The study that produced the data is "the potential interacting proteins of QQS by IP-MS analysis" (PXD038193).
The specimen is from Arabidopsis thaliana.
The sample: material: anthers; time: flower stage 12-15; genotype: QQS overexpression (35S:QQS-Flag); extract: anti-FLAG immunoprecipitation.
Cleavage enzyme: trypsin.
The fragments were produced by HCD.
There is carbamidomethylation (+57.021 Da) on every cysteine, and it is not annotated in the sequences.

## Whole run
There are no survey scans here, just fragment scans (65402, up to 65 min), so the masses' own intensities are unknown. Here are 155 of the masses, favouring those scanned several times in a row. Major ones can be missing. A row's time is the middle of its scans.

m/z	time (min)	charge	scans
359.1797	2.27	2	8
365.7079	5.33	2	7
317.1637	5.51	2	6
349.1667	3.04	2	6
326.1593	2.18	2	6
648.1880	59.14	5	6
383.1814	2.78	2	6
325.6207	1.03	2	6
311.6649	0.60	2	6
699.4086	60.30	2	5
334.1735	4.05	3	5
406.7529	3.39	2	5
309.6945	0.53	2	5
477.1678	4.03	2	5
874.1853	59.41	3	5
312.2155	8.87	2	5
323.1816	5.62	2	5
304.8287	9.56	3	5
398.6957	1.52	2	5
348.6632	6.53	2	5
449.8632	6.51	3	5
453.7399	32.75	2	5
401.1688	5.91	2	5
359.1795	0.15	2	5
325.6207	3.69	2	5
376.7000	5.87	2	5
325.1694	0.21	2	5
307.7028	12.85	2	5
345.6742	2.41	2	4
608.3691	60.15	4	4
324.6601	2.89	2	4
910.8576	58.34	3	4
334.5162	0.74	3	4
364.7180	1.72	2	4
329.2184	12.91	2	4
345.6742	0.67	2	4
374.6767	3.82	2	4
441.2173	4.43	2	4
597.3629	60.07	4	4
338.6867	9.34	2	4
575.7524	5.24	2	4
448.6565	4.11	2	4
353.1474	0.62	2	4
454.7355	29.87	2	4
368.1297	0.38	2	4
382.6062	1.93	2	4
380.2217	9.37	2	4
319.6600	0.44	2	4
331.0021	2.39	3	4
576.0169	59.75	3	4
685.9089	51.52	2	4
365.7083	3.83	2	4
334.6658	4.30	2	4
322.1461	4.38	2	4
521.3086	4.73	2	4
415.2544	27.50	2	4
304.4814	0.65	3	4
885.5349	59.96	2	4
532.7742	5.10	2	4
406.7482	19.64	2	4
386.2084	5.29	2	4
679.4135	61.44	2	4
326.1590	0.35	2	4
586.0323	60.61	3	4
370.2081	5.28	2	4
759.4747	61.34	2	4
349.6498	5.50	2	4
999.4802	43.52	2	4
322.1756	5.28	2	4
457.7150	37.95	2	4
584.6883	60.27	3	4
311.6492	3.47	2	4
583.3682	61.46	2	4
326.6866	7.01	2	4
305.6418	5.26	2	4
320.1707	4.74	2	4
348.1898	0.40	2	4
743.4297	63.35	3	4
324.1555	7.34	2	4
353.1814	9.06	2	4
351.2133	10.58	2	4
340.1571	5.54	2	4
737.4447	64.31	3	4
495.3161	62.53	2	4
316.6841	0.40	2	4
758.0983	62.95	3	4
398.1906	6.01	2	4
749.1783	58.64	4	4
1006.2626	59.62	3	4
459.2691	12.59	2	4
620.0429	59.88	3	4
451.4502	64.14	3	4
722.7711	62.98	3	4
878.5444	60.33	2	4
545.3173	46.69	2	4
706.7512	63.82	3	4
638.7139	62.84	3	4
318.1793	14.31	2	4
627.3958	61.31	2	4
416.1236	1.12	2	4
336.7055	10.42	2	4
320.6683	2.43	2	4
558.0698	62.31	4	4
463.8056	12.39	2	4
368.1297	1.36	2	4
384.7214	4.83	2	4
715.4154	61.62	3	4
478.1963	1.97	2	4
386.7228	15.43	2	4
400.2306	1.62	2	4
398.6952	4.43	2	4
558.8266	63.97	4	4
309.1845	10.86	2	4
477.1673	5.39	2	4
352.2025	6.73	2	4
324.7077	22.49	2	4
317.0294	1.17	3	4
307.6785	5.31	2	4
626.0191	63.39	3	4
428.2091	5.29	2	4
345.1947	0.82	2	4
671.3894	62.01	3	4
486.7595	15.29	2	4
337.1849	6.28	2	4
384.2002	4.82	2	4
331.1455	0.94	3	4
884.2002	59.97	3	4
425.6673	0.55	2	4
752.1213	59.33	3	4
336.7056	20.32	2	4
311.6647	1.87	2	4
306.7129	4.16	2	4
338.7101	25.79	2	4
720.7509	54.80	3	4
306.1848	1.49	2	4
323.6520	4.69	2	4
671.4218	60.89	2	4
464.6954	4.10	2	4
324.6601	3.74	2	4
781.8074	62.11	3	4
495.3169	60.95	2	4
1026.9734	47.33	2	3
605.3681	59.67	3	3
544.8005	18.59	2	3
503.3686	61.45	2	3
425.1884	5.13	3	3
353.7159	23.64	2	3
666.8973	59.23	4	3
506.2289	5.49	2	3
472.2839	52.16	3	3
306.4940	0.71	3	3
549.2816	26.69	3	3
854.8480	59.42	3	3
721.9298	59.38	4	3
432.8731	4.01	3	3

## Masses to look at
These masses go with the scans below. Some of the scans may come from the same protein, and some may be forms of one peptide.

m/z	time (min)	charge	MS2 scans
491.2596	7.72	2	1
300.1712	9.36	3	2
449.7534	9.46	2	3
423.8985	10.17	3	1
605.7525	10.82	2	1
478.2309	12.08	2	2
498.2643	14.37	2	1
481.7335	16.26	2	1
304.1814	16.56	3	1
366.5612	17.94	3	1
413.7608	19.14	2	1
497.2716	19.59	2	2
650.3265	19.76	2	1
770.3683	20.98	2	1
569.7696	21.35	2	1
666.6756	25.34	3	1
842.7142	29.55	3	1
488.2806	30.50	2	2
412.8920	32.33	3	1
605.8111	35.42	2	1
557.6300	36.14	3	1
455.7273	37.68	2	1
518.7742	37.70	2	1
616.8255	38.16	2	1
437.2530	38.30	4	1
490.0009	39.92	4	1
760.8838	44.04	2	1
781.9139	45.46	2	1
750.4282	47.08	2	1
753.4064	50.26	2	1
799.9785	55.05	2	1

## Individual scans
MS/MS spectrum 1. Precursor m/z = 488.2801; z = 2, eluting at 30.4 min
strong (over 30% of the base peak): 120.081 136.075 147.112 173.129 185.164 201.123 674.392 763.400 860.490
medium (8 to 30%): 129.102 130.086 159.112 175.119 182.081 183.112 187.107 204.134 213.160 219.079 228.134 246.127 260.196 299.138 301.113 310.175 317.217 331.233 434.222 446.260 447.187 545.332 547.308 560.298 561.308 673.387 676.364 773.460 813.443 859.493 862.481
Interpreted peaks: 147.112 -> y1 +K | 204.134 -> y2 +G | 317.217 -> y3 +L | 446.260 -> y4 +E | 545.332 -> y5 +V | 676.364 -> y6 +M | 763.400 -> y7 +S | 213.160 -> b2 +LV | 129.102 -> y1-H2O | 130.086 -> y1-NH3 | 187.107 -> y2-NH3 | 185.164 -> a2 | 447.187 -> internal SMVE
Candidate: LVSMVELGK - high
Protein: UDP-glycosyltransferase 88A1 (UGT88A1, Q9LK73)

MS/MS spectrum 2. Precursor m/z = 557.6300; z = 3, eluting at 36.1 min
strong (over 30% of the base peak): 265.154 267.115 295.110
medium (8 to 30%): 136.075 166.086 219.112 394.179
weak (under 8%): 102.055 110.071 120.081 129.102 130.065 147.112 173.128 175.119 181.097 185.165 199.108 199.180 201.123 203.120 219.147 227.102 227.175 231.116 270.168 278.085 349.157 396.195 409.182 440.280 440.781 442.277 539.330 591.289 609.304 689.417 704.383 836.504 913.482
Interpreted peaks: 147.112 -> y1 +K | 689.417 -> y6 | 409.182 -> b4 | 609.304 -> b6 +LS | 129.102 -> y1-H2O | 591.289 -> b6-H2O | 102.055 -> E immonium | 110.071 -> H immonium | 120.081 -> F immonium
Candidate: HEAALSPEFTTVQLK - fairly high
Protein: DNA replication licensing factor MCM6 (MCM6, F4KAB8)

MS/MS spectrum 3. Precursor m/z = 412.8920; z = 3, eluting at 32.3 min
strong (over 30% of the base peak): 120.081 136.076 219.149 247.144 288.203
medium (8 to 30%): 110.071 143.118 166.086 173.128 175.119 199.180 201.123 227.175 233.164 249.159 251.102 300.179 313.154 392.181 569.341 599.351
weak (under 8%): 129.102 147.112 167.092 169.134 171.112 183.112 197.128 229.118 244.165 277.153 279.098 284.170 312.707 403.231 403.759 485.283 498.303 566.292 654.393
Interpreted peaks: 147.112 -> y1 +K | 284.170 -> y2 +H | 498.303 -> y4 +TL | 569.341 -> y5 +A | 277.153 -> b2 +YI | 392.181 -> b3 +D | 129.102 -> y1-H2O | 249.159 -> a2 | 110.071 -> H immonium | 136.076 -> Y immonium
Candidate: YIDYIATLHK - fairly high
Protein: Proteasome subunit beta type-2-B (PBD2, O24633) (or a close relative)

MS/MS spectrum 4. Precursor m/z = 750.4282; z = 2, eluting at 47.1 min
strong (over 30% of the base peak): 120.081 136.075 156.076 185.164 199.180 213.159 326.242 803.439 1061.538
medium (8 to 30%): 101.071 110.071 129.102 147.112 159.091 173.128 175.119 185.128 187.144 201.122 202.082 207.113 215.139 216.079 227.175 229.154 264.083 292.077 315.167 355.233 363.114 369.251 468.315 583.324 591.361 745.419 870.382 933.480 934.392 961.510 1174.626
Interpreted peaks: 147.112 -> y1 +K | 745.419 -> y8 | 933.480 -> y10 +GM | 1061.538 -> y12 +GA | 1174.626 -> y13 +I | 213.159 -> b2 +IV | 326.242 -> b3 +I | 129.102 -> y1-H2O | 315.167 -> y3-NH3 | 185.164 -> a2 | 355.233 -> internal IIGA
Candidate: IVIIGAGMAGLTAANK - fairly high
Protein: Probable polyamine oxidase 5 (PAO5, Q9SU79)

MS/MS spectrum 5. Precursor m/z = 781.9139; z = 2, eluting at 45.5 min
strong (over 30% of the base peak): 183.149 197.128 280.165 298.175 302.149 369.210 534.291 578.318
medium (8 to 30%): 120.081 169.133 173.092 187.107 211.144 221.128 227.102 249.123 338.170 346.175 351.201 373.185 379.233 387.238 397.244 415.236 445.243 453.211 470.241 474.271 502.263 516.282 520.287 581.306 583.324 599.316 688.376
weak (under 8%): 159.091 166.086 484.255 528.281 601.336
Interpreted peaks: 520.287 -> y5 | 688.376 -> y7 +PA
Candidate: GEEAIVLYPAPPIGH - low or PEPPLMTRGLHSQV isolated at M+1 - very low
The evidence is split between these peptides.
Protein: UDP-glycosyltransferase 88A1 (UGT88A1, Q9LK73), if the peptide is right

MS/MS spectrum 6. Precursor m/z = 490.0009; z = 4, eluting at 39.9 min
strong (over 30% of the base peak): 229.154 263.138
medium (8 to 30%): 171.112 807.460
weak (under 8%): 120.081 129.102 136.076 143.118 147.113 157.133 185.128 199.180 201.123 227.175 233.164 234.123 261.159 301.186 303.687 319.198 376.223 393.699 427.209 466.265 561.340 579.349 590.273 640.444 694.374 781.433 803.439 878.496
Interpreted peaks: nothing assigned
Candidate: no confident match

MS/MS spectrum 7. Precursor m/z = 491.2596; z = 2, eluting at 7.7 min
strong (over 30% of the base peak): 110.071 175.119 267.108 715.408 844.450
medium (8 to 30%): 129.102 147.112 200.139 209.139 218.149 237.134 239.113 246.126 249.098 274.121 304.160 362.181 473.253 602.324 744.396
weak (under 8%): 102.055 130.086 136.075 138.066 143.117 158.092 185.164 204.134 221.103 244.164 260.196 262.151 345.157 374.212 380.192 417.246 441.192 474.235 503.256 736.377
Interpreted peaks: 175.119 -> y1 +R | 374.212 -> y3 +QA | 503.256 -> y4 +E | 602.324 -> y5 +V | 715.408 -> y6 +I | 844.450 -> y7 +E | 267.108 -> b2 +HE | 380.192 -> b3 +I | 158.092 -> y1-NH3 | 249.098 -> b2-H2O | 362.181 -> b3-H2O | 239.113 -> a2 | 102.055 -> E immonium | 110.071 -> H immonium
Candidate: HEIVEQAR - high
Protein: DNA replication licensing factor MCM6 (MCM6, F4KAB8)

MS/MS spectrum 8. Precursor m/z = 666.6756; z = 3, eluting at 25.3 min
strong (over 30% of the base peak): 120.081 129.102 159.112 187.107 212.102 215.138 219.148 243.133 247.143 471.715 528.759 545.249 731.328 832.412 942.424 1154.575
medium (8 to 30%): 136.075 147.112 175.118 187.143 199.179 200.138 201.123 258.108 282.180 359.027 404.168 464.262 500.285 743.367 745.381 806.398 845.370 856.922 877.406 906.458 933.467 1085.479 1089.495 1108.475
Interpreted peaks: 175.118 -> y1 +R | 500.285 -> y4 +PID | 743.367 -> y6 +EN | 1154.575 -> y10 | 806.398 -> y14(2+) | 856.922 -> y15(2+) +T | 906.458 -> y16(2+) +V | 187.107 -> b2 +SV | 159.112 -> a2
Candidate: SVVTEEAKPNSIENPIDR - fairly high
Protein: Eukaryotic translation initiation factor 4E-1 (EIF4E1, O23252)

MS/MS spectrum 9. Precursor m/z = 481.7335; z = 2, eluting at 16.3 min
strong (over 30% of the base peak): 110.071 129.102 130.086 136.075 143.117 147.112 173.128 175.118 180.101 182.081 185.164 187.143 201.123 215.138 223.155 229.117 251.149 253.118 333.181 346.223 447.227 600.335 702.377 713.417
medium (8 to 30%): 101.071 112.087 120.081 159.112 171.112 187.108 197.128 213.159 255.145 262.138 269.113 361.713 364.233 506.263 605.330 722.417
Interpreted peaks: 147.112 -> y1 +K | 506.263 -> y4 +DLM | 605.330 -> y5 +V | 129.102 -> y1-H2O | 130.086 -> y1-NH3 | 101.071 -> Q immonium
Candidate: NDQVDLMK - fairly high
Protein: Uncharacterized protein At4g28440 (At4g28440, O49453)

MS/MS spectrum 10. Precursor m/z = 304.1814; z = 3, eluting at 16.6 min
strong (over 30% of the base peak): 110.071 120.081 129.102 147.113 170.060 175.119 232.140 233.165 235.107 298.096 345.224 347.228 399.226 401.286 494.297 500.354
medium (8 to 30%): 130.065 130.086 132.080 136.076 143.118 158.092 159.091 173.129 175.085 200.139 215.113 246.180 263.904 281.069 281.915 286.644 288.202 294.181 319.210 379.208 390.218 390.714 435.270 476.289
Interpreted peaks: 175.119 -> y1 +R | 288.202 -> y2 +L | 401.286 -> y3 +L | 500.354 -> y4 +V | 319.210 -> y5(2+) +H | 399.226 -> y6(2+) +C | 158.092 -> y1-NH3 | 390.714 -> y6-NH3(2+) | 110.071 -> H immonium
Candidate: LCHVLLR - high
Protein: RNA helicase (AXX17_At4g38160, A0A178US90)

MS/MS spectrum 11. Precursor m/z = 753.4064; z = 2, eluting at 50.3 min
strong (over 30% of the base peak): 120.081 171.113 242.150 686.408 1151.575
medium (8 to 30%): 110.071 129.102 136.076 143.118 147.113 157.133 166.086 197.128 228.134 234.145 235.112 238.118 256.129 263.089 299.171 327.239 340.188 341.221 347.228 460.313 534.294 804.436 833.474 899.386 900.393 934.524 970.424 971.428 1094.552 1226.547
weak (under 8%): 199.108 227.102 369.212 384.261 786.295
Interpreted peaks: 147.113 -> y1 +K | 234.145 -> y2 +S | 347.228 -> y3 +L | 460.313 -> y4 +I | 686.408 -> y6 +PE | 833.474 -> y7 +F | 934.524 -> y8 +T | 1094.552 -> y9 +C | 1151.575 -> y10 +G | 171.113 -> b2 +LG | 242.150 -> b3 +A | 129.102 -> y1-H2O | 143.118 -> a2 | 199.108 -> internal PE-CO | 227.102 -> internal PE | 299.171 -> internal GALG | 340.188 -> internal PEI | 120.081 -> F immonium
Candidate: LGALGCTFPEILSK - high
Protein: Chlorophyll a-b binding protein 2.4, chloroplastic (LHCB2.4, Q9XF87) (or a close relative)

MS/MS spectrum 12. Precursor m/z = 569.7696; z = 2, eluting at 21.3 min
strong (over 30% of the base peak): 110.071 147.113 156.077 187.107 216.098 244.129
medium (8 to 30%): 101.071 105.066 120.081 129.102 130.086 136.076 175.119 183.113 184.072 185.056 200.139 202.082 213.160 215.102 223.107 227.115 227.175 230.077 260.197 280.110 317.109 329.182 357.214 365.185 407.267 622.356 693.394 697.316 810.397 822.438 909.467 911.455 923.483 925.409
Interpreted peaks: 147.113 -> y1 +K | 260.197 -> y2 +L | 407.267 -> y3 +F | 622.356 -> y5 +SQ | 693.394 -> y6 +A | 822.438 -> y7 +E | 909.467 -> y8 +S | 230.077 -> b2 +ND | 317.109 -> b3 +S | 129.102 -> y1-H2O | 130.086 -> y1-NH3 | 202.082 -> a2 | 101.071 -> Q immonium | 120.081 -> F immonium
Candidate: NDSEASQFLK - high
Protein: Protein unc-13 homolog (PATROL1, Q8RX56)

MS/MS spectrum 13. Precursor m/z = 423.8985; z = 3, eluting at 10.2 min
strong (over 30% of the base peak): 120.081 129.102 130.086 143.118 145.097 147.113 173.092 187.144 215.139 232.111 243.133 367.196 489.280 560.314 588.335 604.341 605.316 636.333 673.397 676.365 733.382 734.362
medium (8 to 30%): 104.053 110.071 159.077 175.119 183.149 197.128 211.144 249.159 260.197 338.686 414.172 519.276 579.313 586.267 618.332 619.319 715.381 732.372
Interpreted peaks: 147.113 -> y1 +K | 173.092 -> b2 +TA | 129.102 -> y1-H2O | 130.086 -> y1-NH3 | 145.097 -> a2 | 110.071 -> H immonium
Candidate: TATITPIHSNSK - low
Protein: Probable polyamine oxidase 5 (PAO5, Q9SU79), if the peptide is right

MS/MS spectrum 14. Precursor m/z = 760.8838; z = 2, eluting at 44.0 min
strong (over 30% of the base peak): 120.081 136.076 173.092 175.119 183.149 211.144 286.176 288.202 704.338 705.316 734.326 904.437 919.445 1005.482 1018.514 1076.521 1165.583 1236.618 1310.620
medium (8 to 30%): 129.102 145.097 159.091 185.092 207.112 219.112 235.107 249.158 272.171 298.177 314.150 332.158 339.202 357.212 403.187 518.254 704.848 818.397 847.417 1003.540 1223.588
Interpreted peaks: 175.119 -> y1 +R | 288.202 -> y2 +L | 518.254 -> y4 +DD | 734.326 -> y6 +TD | 847.417 -> y7 +I | 904.437 -> y8 +G | 1005.482 -> y9 +T | 1076.521 -> y10 +A | 1223.588 -> y11 +F | 1310.620 -> y12 +S | 704.338 -> y13(2+) +P | 211.144 -> b2 +LP | 298.177 -> b3 +S | 183.149 -> a2 | 145.097 -> internal AT-CO | 173.092 -> internal AT | 185.092 -> internal PS | 207.112 -> internal SF-CO | 219.112 -> internal FA | 235.107 -> internal SF | 314.150 -> internal PSF-H2O | 332.158 -> internal PSF | 120.081 -> F immonium
Candidate: LPSFATGITDDDLR - high
Protein: Protein unc-13 homolog (PATROL1, Q8RX56)

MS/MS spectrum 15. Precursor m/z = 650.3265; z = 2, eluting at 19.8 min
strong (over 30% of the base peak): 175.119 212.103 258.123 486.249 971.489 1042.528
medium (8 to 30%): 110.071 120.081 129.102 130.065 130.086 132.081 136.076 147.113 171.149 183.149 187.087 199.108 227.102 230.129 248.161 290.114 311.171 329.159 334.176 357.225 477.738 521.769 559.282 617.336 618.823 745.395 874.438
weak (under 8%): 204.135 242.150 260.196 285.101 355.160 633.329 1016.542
Interpreted peaks: 175.119 -> y1 +R | 617.336 -> y5 | 745.395 -> y6 +Q | 874.438 -> y7 +E | 971.489 -> y8 +P | 486.249 -> y8(2+) | 1042.528 -> y9 +A | 521.769 -> y9(2+) | 258.123 -> b2 +AW | 329.159 -> b3 +A | 477.738 -> y8-NH3(2+) | 230.129 -> a2 | 199.108 -> internal PE-CO | 227.102 -> internal PE | 242.150 -> internal LQ | 355.160 -> internal PEQ
Candidate: AWAPEQSNLQR - high
Protein: MACPF domain-containing protein CAD1 (CAD1, Q9C7N2)

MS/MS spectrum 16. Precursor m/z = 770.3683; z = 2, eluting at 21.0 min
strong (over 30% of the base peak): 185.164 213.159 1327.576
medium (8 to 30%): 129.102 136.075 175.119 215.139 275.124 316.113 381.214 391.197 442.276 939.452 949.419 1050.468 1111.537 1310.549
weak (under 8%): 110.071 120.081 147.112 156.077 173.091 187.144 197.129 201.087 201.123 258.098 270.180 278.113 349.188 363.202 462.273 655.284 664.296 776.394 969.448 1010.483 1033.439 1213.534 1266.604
Interpreted peaks: 175.119 -> y1 +R | 776.394 -> y7 | 939.452 -> y8 +Y | 1010.483 -> y9 +A | 1111.537 -> y10 +T | 201.087 -> b2 +AE | 316.113 -> b3 +D | 173.091 -> a2 | 136.075 -> Y immonium
Candidate: AEDITAYQTESGVR - high
Protein: RIC1 C-terminal alpha solenoid region domain-containing protein (C24_LOCUS16402, A0A5S9XMS9)

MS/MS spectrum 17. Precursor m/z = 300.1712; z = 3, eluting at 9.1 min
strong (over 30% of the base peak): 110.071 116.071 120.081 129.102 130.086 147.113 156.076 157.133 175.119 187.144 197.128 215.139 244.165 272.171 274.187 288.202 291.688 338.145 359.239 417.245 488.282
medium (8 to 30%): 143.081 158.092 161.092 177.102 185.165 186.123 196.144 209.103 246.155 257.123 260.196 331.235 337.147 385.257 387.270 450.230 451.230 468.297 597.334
Interpreted peaks: 147.113 -> y1 +K | 260.196 -> y2 +L | 331.235 -> y3 +A | 468.297 -> y4 +H | 597.334 -> y5 +E | 129.102 -> y1-H2O | 130.086 -> y1-NH3 | 161.092 -> a2 | 110.071 -> H immonium
Candidate: STLEHALK - high
Protein: Outer envelope pore protein 16-1, chloroplastic (OEP161, Q9ZV24)

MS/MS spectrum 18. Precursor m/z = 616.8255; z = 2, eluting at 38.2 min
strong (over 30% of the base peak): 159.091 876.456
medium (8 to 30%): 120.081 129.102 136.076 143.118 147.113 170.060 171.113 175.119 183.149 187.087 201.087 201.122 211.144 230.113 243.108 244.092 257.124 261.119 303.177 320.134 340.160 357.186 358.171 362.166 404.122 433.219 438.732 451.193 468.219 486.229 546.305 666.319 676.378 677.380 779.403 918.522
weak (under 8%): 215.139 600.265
Interpreted peaks: 175.119 -> y1 +R | 303.177 -> y2 +Q | 666.319 -> y5 +YAE | 779.403 -> y6 +L | 876.456 -> y7 +P | 438.732 -> y7(2+) | 171.113 -> b2 +VA | 486.229 -> y4-NH3 | 143.118 -> a2 | 183.149 -> internal PL-CO | 201.087 -> internal AE | 211.144 -> internal PL | 136.076 -> Y immonium | 159.091 -> W immonium
Candidate: VAWPLYAEQR - high
Protein: UDP-glycosyltransferase 88A1 (UGT88A1, Q9LK73)

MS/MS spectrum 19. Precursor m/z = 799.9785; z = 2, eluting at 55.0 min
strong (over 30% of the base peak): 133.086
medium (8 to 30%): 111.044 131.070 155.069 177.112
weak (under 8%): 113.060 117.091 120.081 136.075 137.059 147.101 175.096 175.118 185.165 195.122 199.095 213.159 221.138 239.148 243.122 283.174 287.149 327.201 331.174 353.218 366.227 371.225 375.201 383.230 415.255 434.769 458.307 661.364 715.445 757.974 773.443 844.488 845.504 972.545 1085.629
Interpreted peaks: 175.118 -> y1 +R | 458.307 -> y4 +GLL | 773.443 -> y7 +SLD | 844.488 -> y8 +A | 972.545 -> y9 +Q | 1085.629 -> y10 +L | 213.159 -> b2 +IV | 383.230 -> b4-H2O | 185.165 -> a2
Candidate: IVTSLLQASLDGLLR - fairly high
Protein: Protein unc-13 homolog (PATROL1, Q8RX56)

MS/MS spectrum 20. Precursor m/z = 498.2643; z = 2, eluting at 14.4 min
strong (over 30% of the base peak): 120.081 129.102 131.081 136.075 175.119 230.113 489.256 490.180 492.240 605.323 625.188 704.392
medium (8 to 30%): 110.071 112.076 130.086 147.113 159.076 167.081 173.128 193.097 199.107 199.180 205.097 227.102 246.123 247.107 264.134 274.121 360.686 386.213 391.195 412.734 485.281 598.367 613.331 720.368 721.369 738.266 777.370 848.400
Interpreted peaks: 175.119 -> y1 +R | 492.240 -> y4 +TSE | 704.392 -> y6 +VI | 391.195 -> b3 +QYV | 605.323 -> b5 +IT | 274.121 -> b2-H2O | 264.134 -> a2 | 489.256 -> p-H2O(2+) | 136.075 -> Y immonium
Candidate: QYVITSER - high
Protein: Protein unc-13 homolog (PATROL1, Q8RX56)

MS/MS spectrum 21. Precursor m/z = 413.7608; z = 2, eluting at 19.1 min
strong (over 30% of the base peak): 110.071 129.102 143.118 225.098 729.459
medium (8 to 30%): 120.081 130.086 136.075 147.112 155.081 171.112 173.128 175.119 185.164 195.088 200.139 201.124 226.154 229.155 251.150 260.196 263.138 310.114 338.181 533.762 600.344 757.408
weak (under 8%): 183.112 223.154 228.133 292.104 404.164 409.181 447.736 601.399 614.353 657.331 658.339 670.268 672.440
Interpreted peaks: 175.119 -> y1 +R | 601.399 -> y5 | 672.440 -> y6 +A | 729.459 -> y7 +G | 155.081 -> b2 +PG
Candidate: PGATVILR - medium
Protein: Uncharacterized protein At4g28440 (At4g28440, O49453), if the peptide is right

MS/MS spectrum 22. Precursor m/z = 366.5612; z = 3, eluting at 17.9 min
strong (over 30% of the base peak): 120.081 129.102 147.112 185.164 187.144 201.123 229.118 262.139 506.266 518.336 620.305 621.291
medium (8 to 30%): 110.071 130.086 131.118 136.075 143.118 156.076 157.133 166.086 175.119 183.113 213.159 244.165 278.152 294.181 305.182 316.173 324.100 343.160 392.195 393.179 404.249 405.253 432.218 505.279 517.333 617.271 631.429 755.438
Interpreted peaks: 147.112 -> y1 +K | 244.165 -> y2 +P | 213.159 -> b2 +VL | 129.102 -> y1-H2O | 130.086 -> y1-NH3 | 185.164 -> a2
Candidate: VLGQNTLKPK - low or VIERVEKPK - very low or TIKPLLQER - very low
The evidence is split between these peptides.

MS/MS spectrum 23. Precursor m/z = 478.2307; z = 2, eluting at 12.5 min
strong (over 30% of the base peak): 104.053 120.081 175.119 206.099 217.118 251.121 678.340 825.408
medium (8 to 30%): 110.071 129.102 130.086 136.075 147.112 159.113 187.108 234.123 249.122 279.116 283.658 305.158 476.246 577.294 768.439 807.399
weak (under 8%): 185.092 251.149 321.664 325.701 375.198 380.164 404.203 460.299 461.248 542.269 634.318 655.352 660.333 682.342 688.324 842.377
Interpreted peaks: 147.112 -> y1 +K | 682.342 -> y6 | 842.377 -> y7 +C | 129.102 -> y1-H2O | 130.086 -> y1-NH3 | 120.081 -> F immonium
Candidate: ICEFTGTK - fairly high
Protein: Protein unc-13 homolog (PATROL1, Q8RX56)

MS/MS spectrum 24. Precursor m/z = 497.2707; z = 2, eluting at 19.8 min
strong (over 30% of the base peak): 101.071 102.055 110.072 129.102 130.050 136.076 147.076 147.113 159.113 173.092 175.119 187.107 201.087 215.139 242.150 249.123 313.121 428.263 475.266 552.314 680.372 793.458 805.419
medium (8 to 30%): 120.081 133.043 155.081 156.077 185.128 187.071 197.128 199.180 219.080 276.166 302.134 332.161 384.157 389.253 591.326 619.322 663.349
Interpreted peaks: 175.119 -> y1 +R | 276.166 -> y2 +T | 389.253 -> y3 +I | 552.314 -> y4 +Y | 680.372 -> y5 +Q | 793.458 -> y6 +I | 201.087 -> b2 +AE | 663.349 -> y5-NH3 | 173.092 -> a2 | 101.071 -> Q immonium | 102.055 -> E immonium | 136.076 -> Y immonium
Candidate: AEIQYITR - high
Protein: Trigger factor-like protein TIG, Chloroplastic (TIG, Q8S9L5)

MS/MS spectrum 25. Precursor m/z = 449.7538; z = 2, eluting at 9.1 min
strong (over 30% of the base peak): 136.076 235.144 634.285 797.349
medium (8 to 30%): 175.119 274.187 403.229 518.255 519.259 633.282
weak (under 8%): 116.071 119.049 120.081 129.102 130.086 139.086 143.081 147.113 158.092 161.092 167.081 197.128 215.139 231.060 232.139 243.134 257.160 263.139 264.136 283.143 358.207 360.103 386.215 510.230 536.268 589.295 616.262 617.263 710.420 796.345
Interpreted peaks: 147.113 -> y1 +K | 710.420 -> y6 | 129.102 -> y1-H2O | 130.086 -> y1-NH3 | 161.092 -> a2
Candidate: STLEHALK - fairly high
Protein: Outer envelope pore protein 16-1, chloroplastic (OEP161, Q9ZV24)

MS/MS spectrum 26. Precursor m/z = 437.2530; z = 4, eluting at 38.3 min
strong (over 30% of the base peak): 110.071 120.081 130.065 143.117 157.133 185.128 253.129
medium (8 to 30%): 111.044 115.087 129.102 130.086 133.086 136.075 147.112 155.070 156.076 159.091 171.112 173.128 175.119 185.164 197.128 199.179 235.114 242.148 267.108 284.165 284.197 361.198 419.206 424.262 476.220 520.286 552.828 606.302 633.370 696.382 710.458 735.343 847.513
Interpreted peaks: 147.112 -> y1 +K | 710.458 -> y6 | 847.513 -> y7 +H | 424.262 -> y7(2+) | 552.828 -> y10(2+) +SAV | 696.382 -> y13(2+) +ADT | 185.128 -> b2 +AI | 284.197 -> b3 +V | 129.102 -> y1-H2O | 130.086 -> y1-NH3 | 157.133 -> a2 | 242.148 -> internal VAA | 110.071 -> H immonium
Candidate: AIVAADTSAVHSILLHK - fairly high
Protein: Proteasome subunit beta type-2-B (PBD2, O24633) (or a close relative)

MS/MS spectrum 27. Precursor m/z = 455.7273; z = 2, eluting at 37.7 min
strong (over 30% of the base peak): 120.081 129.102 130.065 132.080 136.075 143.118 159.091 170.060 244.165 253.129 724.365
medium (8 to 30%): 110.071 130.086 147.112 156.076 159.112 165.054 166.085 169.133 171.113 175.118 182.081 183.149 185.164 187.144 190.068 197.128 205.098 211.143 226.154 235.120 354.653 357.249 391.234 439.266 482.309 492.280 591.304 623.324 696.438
Interpreted peaks: 147.112 -> y1 +K | 244.165 -> y2 +P | 391.234 -> y3 +F | 492.280 -> y4 +T | 623.324 -> y5 +M | 724.365 -> y6 +T | 129.102 -> y1-H2O | 130.086 -> y1-NH3 | 226.154 -> y2-H2O | 120.081 -> F immonium | 159.091 -> W immonium
Candidate: WTMTFPK - high
Protein: Eukaryotic translation initiation factor 4E-1 (EIF4E1, O23252)

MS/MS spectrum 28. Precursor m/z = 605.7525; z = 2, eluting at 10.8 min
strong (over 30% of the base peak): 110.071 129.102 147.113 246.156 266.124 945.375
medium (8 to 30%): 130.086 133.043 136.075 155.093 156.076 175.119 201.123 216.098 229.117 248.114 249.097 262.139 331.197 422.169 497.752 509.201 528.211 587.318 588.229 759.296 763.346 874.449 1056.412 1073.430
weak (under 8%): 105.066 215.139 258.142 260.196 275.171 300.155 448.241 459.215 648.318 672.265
Interpreted peaks: 147.113 -> y1 +K | 262.139 -> y2 +D | 422.169 -> y3 +C | 509.201 -> y4 +S | 672.265 -> y5 +Y | 759.296 -> y6 +S | 945.375 -> y7 +W | 1073.430 -> y8 +Q | 266.124 -> b2 +HQ | 129.102 -> y1-H2O | 130.086 -> y1-NH3 | 1056.412 -> y8-NH3 | 528.211 -> y8-H2O(2+) | 248.114 -> b2-H2O | 249.097 -> b2-NH3 | 110.071 -> H immonium | 133.043 -> C(cam) immonium | 136.075 -> Y immonium
Candidate: HQWSYSCDK - high
Protein: RNA helicase (AXX17_At4g38160, A0A178US90)

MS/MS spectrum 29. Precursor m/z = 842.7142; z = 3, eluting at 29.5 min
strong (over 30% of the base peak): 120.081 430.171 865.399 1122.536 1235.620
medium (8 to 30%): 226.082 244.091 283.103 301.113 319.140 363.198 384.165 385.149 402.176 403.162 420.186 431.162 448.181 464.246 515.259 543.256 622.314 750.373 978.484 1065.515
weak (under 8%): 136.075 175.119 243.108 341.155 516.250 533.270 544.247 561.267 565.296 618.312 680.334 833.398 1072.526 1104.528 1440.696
Interpreted peaks: 341.155 -> y3 +NAH | 680.334 -> b7 | 120.081 -> F immonium | 136.075 -> Y immonium
Candidate: VHLSGGEPAFDNYDTSGPQNVNAH - low
Protein: Phosphomethylpyrimidine synthase, chloroplastic (THIC, O82392), if the peptide is right

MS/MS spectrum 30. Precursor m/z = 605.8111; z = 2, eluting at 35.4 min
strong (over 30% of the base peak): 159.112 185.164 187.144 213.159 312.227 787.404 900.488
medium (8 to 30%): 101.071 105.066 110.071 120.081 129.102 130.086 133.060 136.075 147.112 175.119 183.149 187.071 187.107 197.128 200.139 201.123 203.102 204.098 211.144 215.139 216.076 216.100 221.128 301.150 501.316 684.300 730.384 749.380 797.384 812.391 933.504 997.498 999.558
Interpreted peaks: 147.112 -> y1 +K | 684.300 -> y6 | 797.384 -> y7 +L | 187.107 -> b2 +SV | 301.150 -> b3 +N | 129.102 -> y1-H2O | 130.086 -> y1-NH3 | 159.112 -> a2 | 136.075 -> Y immonium
Candidate: SVNILMAGYDK - fairly high
Protein: Proteasome subunit beta type-2-B (PBD2, O24633)

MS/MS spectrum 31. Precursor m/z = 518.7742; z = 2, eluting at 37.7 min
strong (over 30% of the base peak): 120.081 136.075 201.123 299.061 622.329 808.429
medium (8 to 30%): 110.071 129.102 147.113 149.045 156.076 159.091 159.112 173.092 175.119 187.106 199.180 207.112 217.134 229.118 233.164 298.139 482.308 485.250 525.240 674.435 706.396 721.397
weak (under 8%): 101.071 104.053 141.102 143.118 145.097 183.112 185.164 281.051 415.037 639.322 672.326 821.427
Interpreted peaks: 175.119 -> y1 +R | 622.329 -> y5 | 721.397 -> y6 +V | 808.429 -> y7 +S | 229.118 -> b2 +DL | 298.139 -> b3-H2O | 201.123 -> a2 | 159.112 -> internal SV-CO | 187.106 -> internal SV | 120.081 -> F immonium
Candidate: DLSVSNFVR - high
Protein: RIC1 C-terminal alpha solenoid region domain-containing protein (C24_LOCUS16402, A0A5S9XMS9)

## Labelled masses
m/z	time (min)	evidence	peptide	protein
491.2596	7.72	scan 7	HEIVEQAR	MCM6
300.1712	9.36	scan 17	STLEHALK	OEP161
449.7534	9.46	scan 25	STLEHALK	OEP161
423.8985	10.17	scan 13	TATITPIHSNSK (uncertain)	PAO5, if the peptide is right
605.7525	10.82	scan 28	HQWSYSCDK	RNA helicase (A0A178US90)
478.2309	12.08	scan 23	ICEFTGTK	PATROL1
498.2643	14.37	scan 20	QYVITSER	PATROL1
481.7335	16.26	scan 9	NDQVDLMK	At4g28440
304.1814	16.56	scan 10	LCHVLLR	RNA helicase (A0A178US90)
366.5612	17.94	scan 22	VLGQNTLKPK (uncertain)	-
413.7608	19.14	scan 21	PGATVILR (uncertain)	At4g28440, if the peptide is right
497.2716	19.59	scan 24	AEIQYITR	TIG
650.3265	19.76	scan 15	AWAPEQSNLQR	CAD1
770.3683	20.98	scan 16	AEDITAYQTESGVR	RIC1 C-terminal alpha solenoid region domain-containing protein (A0A5S9XMS9)
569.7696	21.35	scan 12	NDSEASQFLK	PATROL1
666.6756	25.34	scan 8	SVVTEEAKPNSIENPIDR	EIF4E1
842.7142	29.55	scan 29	VHLSGGEPAFDNYDTSGPQNVNAH (uncertain)	THIC, if the peptide is right
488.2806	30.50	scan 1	LVSMVELGK	UGT88A1
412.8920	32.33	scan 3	YIDYIATLHK	PBD2 (or a close relative)
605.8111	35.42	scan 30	SVNILMAGYDK	PBD2
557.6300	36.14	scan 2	HEAALSPEFTTVQLK	MCM6
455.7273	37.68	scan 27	WTMTFPK	EIF4E1
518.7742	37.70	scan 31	DLSVSNFVR	RIC1 C-terminal alpha solenoid region domain-containing protein (A0A5S9XMS9)
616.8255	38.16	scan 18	VAWPLYAEQR	UGT88A1
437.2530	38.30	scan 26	AIVAADTSAVHSILLHK	PBD2 (or a close relative)
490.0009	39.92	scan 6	unassigned	-
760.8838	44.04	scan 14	LPSFATGITDDDLR	PATROL1
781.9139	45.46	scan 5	GEEAIVLYPAPPIGH (only a guess)	UGT88A1, if the peptide is right
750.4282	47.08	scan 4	IVIIGAGMAGLTAANK	PAO5
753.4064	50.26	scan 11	LGALGCTFPEILSK	LHCB2.4 (or a close relative)
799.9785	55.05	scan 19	IVTSLLQASLDGLLR	PATROL1

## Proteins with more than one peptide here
- Scans 1 and 18: 2 peptides of UDP-glycosyltransferase 88A1 (UGT88A1, Q9LK73). These scans cover residues 17-25 and 376-385 of its 462 residues. Scan 5 may belong here too.
- Scans 2 and 7: 2 peptides of DNA replication licensing factor MCM6 (MCM6, F4KAB8). These scans cover residues 227-234 and 558-572 of its 831 residues.
- Scans 3, 26 and 30: 3 peptides of Proteasome subunit beta type-2-B (PBD2, O24633). These scans cover residues 13-29, 98-108 and 116-125 of its 199 residues. 2 of the peptides could also come from a close relative.
- Scans 8 and 27: 2 peptides of Eukaryotic translation initiation factor 4E-1 (EIF4E1, O23252). These scans cover residues 9-26 and 139-145 of its 235 residues.
- Scans 10 and 28: 2 peptides of RNA helicase (AXX17_At4g38160, A0A178US90). These scans cover residues 579-585 and 856-864 of its 895 residues.
- Scans 12, 14, 19, 20 and 23: 5 peptides of Protein unc-13 homolog (PATROL1, Q8RX56). These scans cover residues 188-201, 463-470, 913-920, 970-984 and 1082-1091 of its 1101 residues.
- Scans 16 and 31: 2 peptides of RIC1 C-terminal alpha solenoid region domain-containing protein (C24_LOCUS16402, A0A5S9XMS9). These scans cover residues 132-140 and 1516-1529 of its 1686 residues.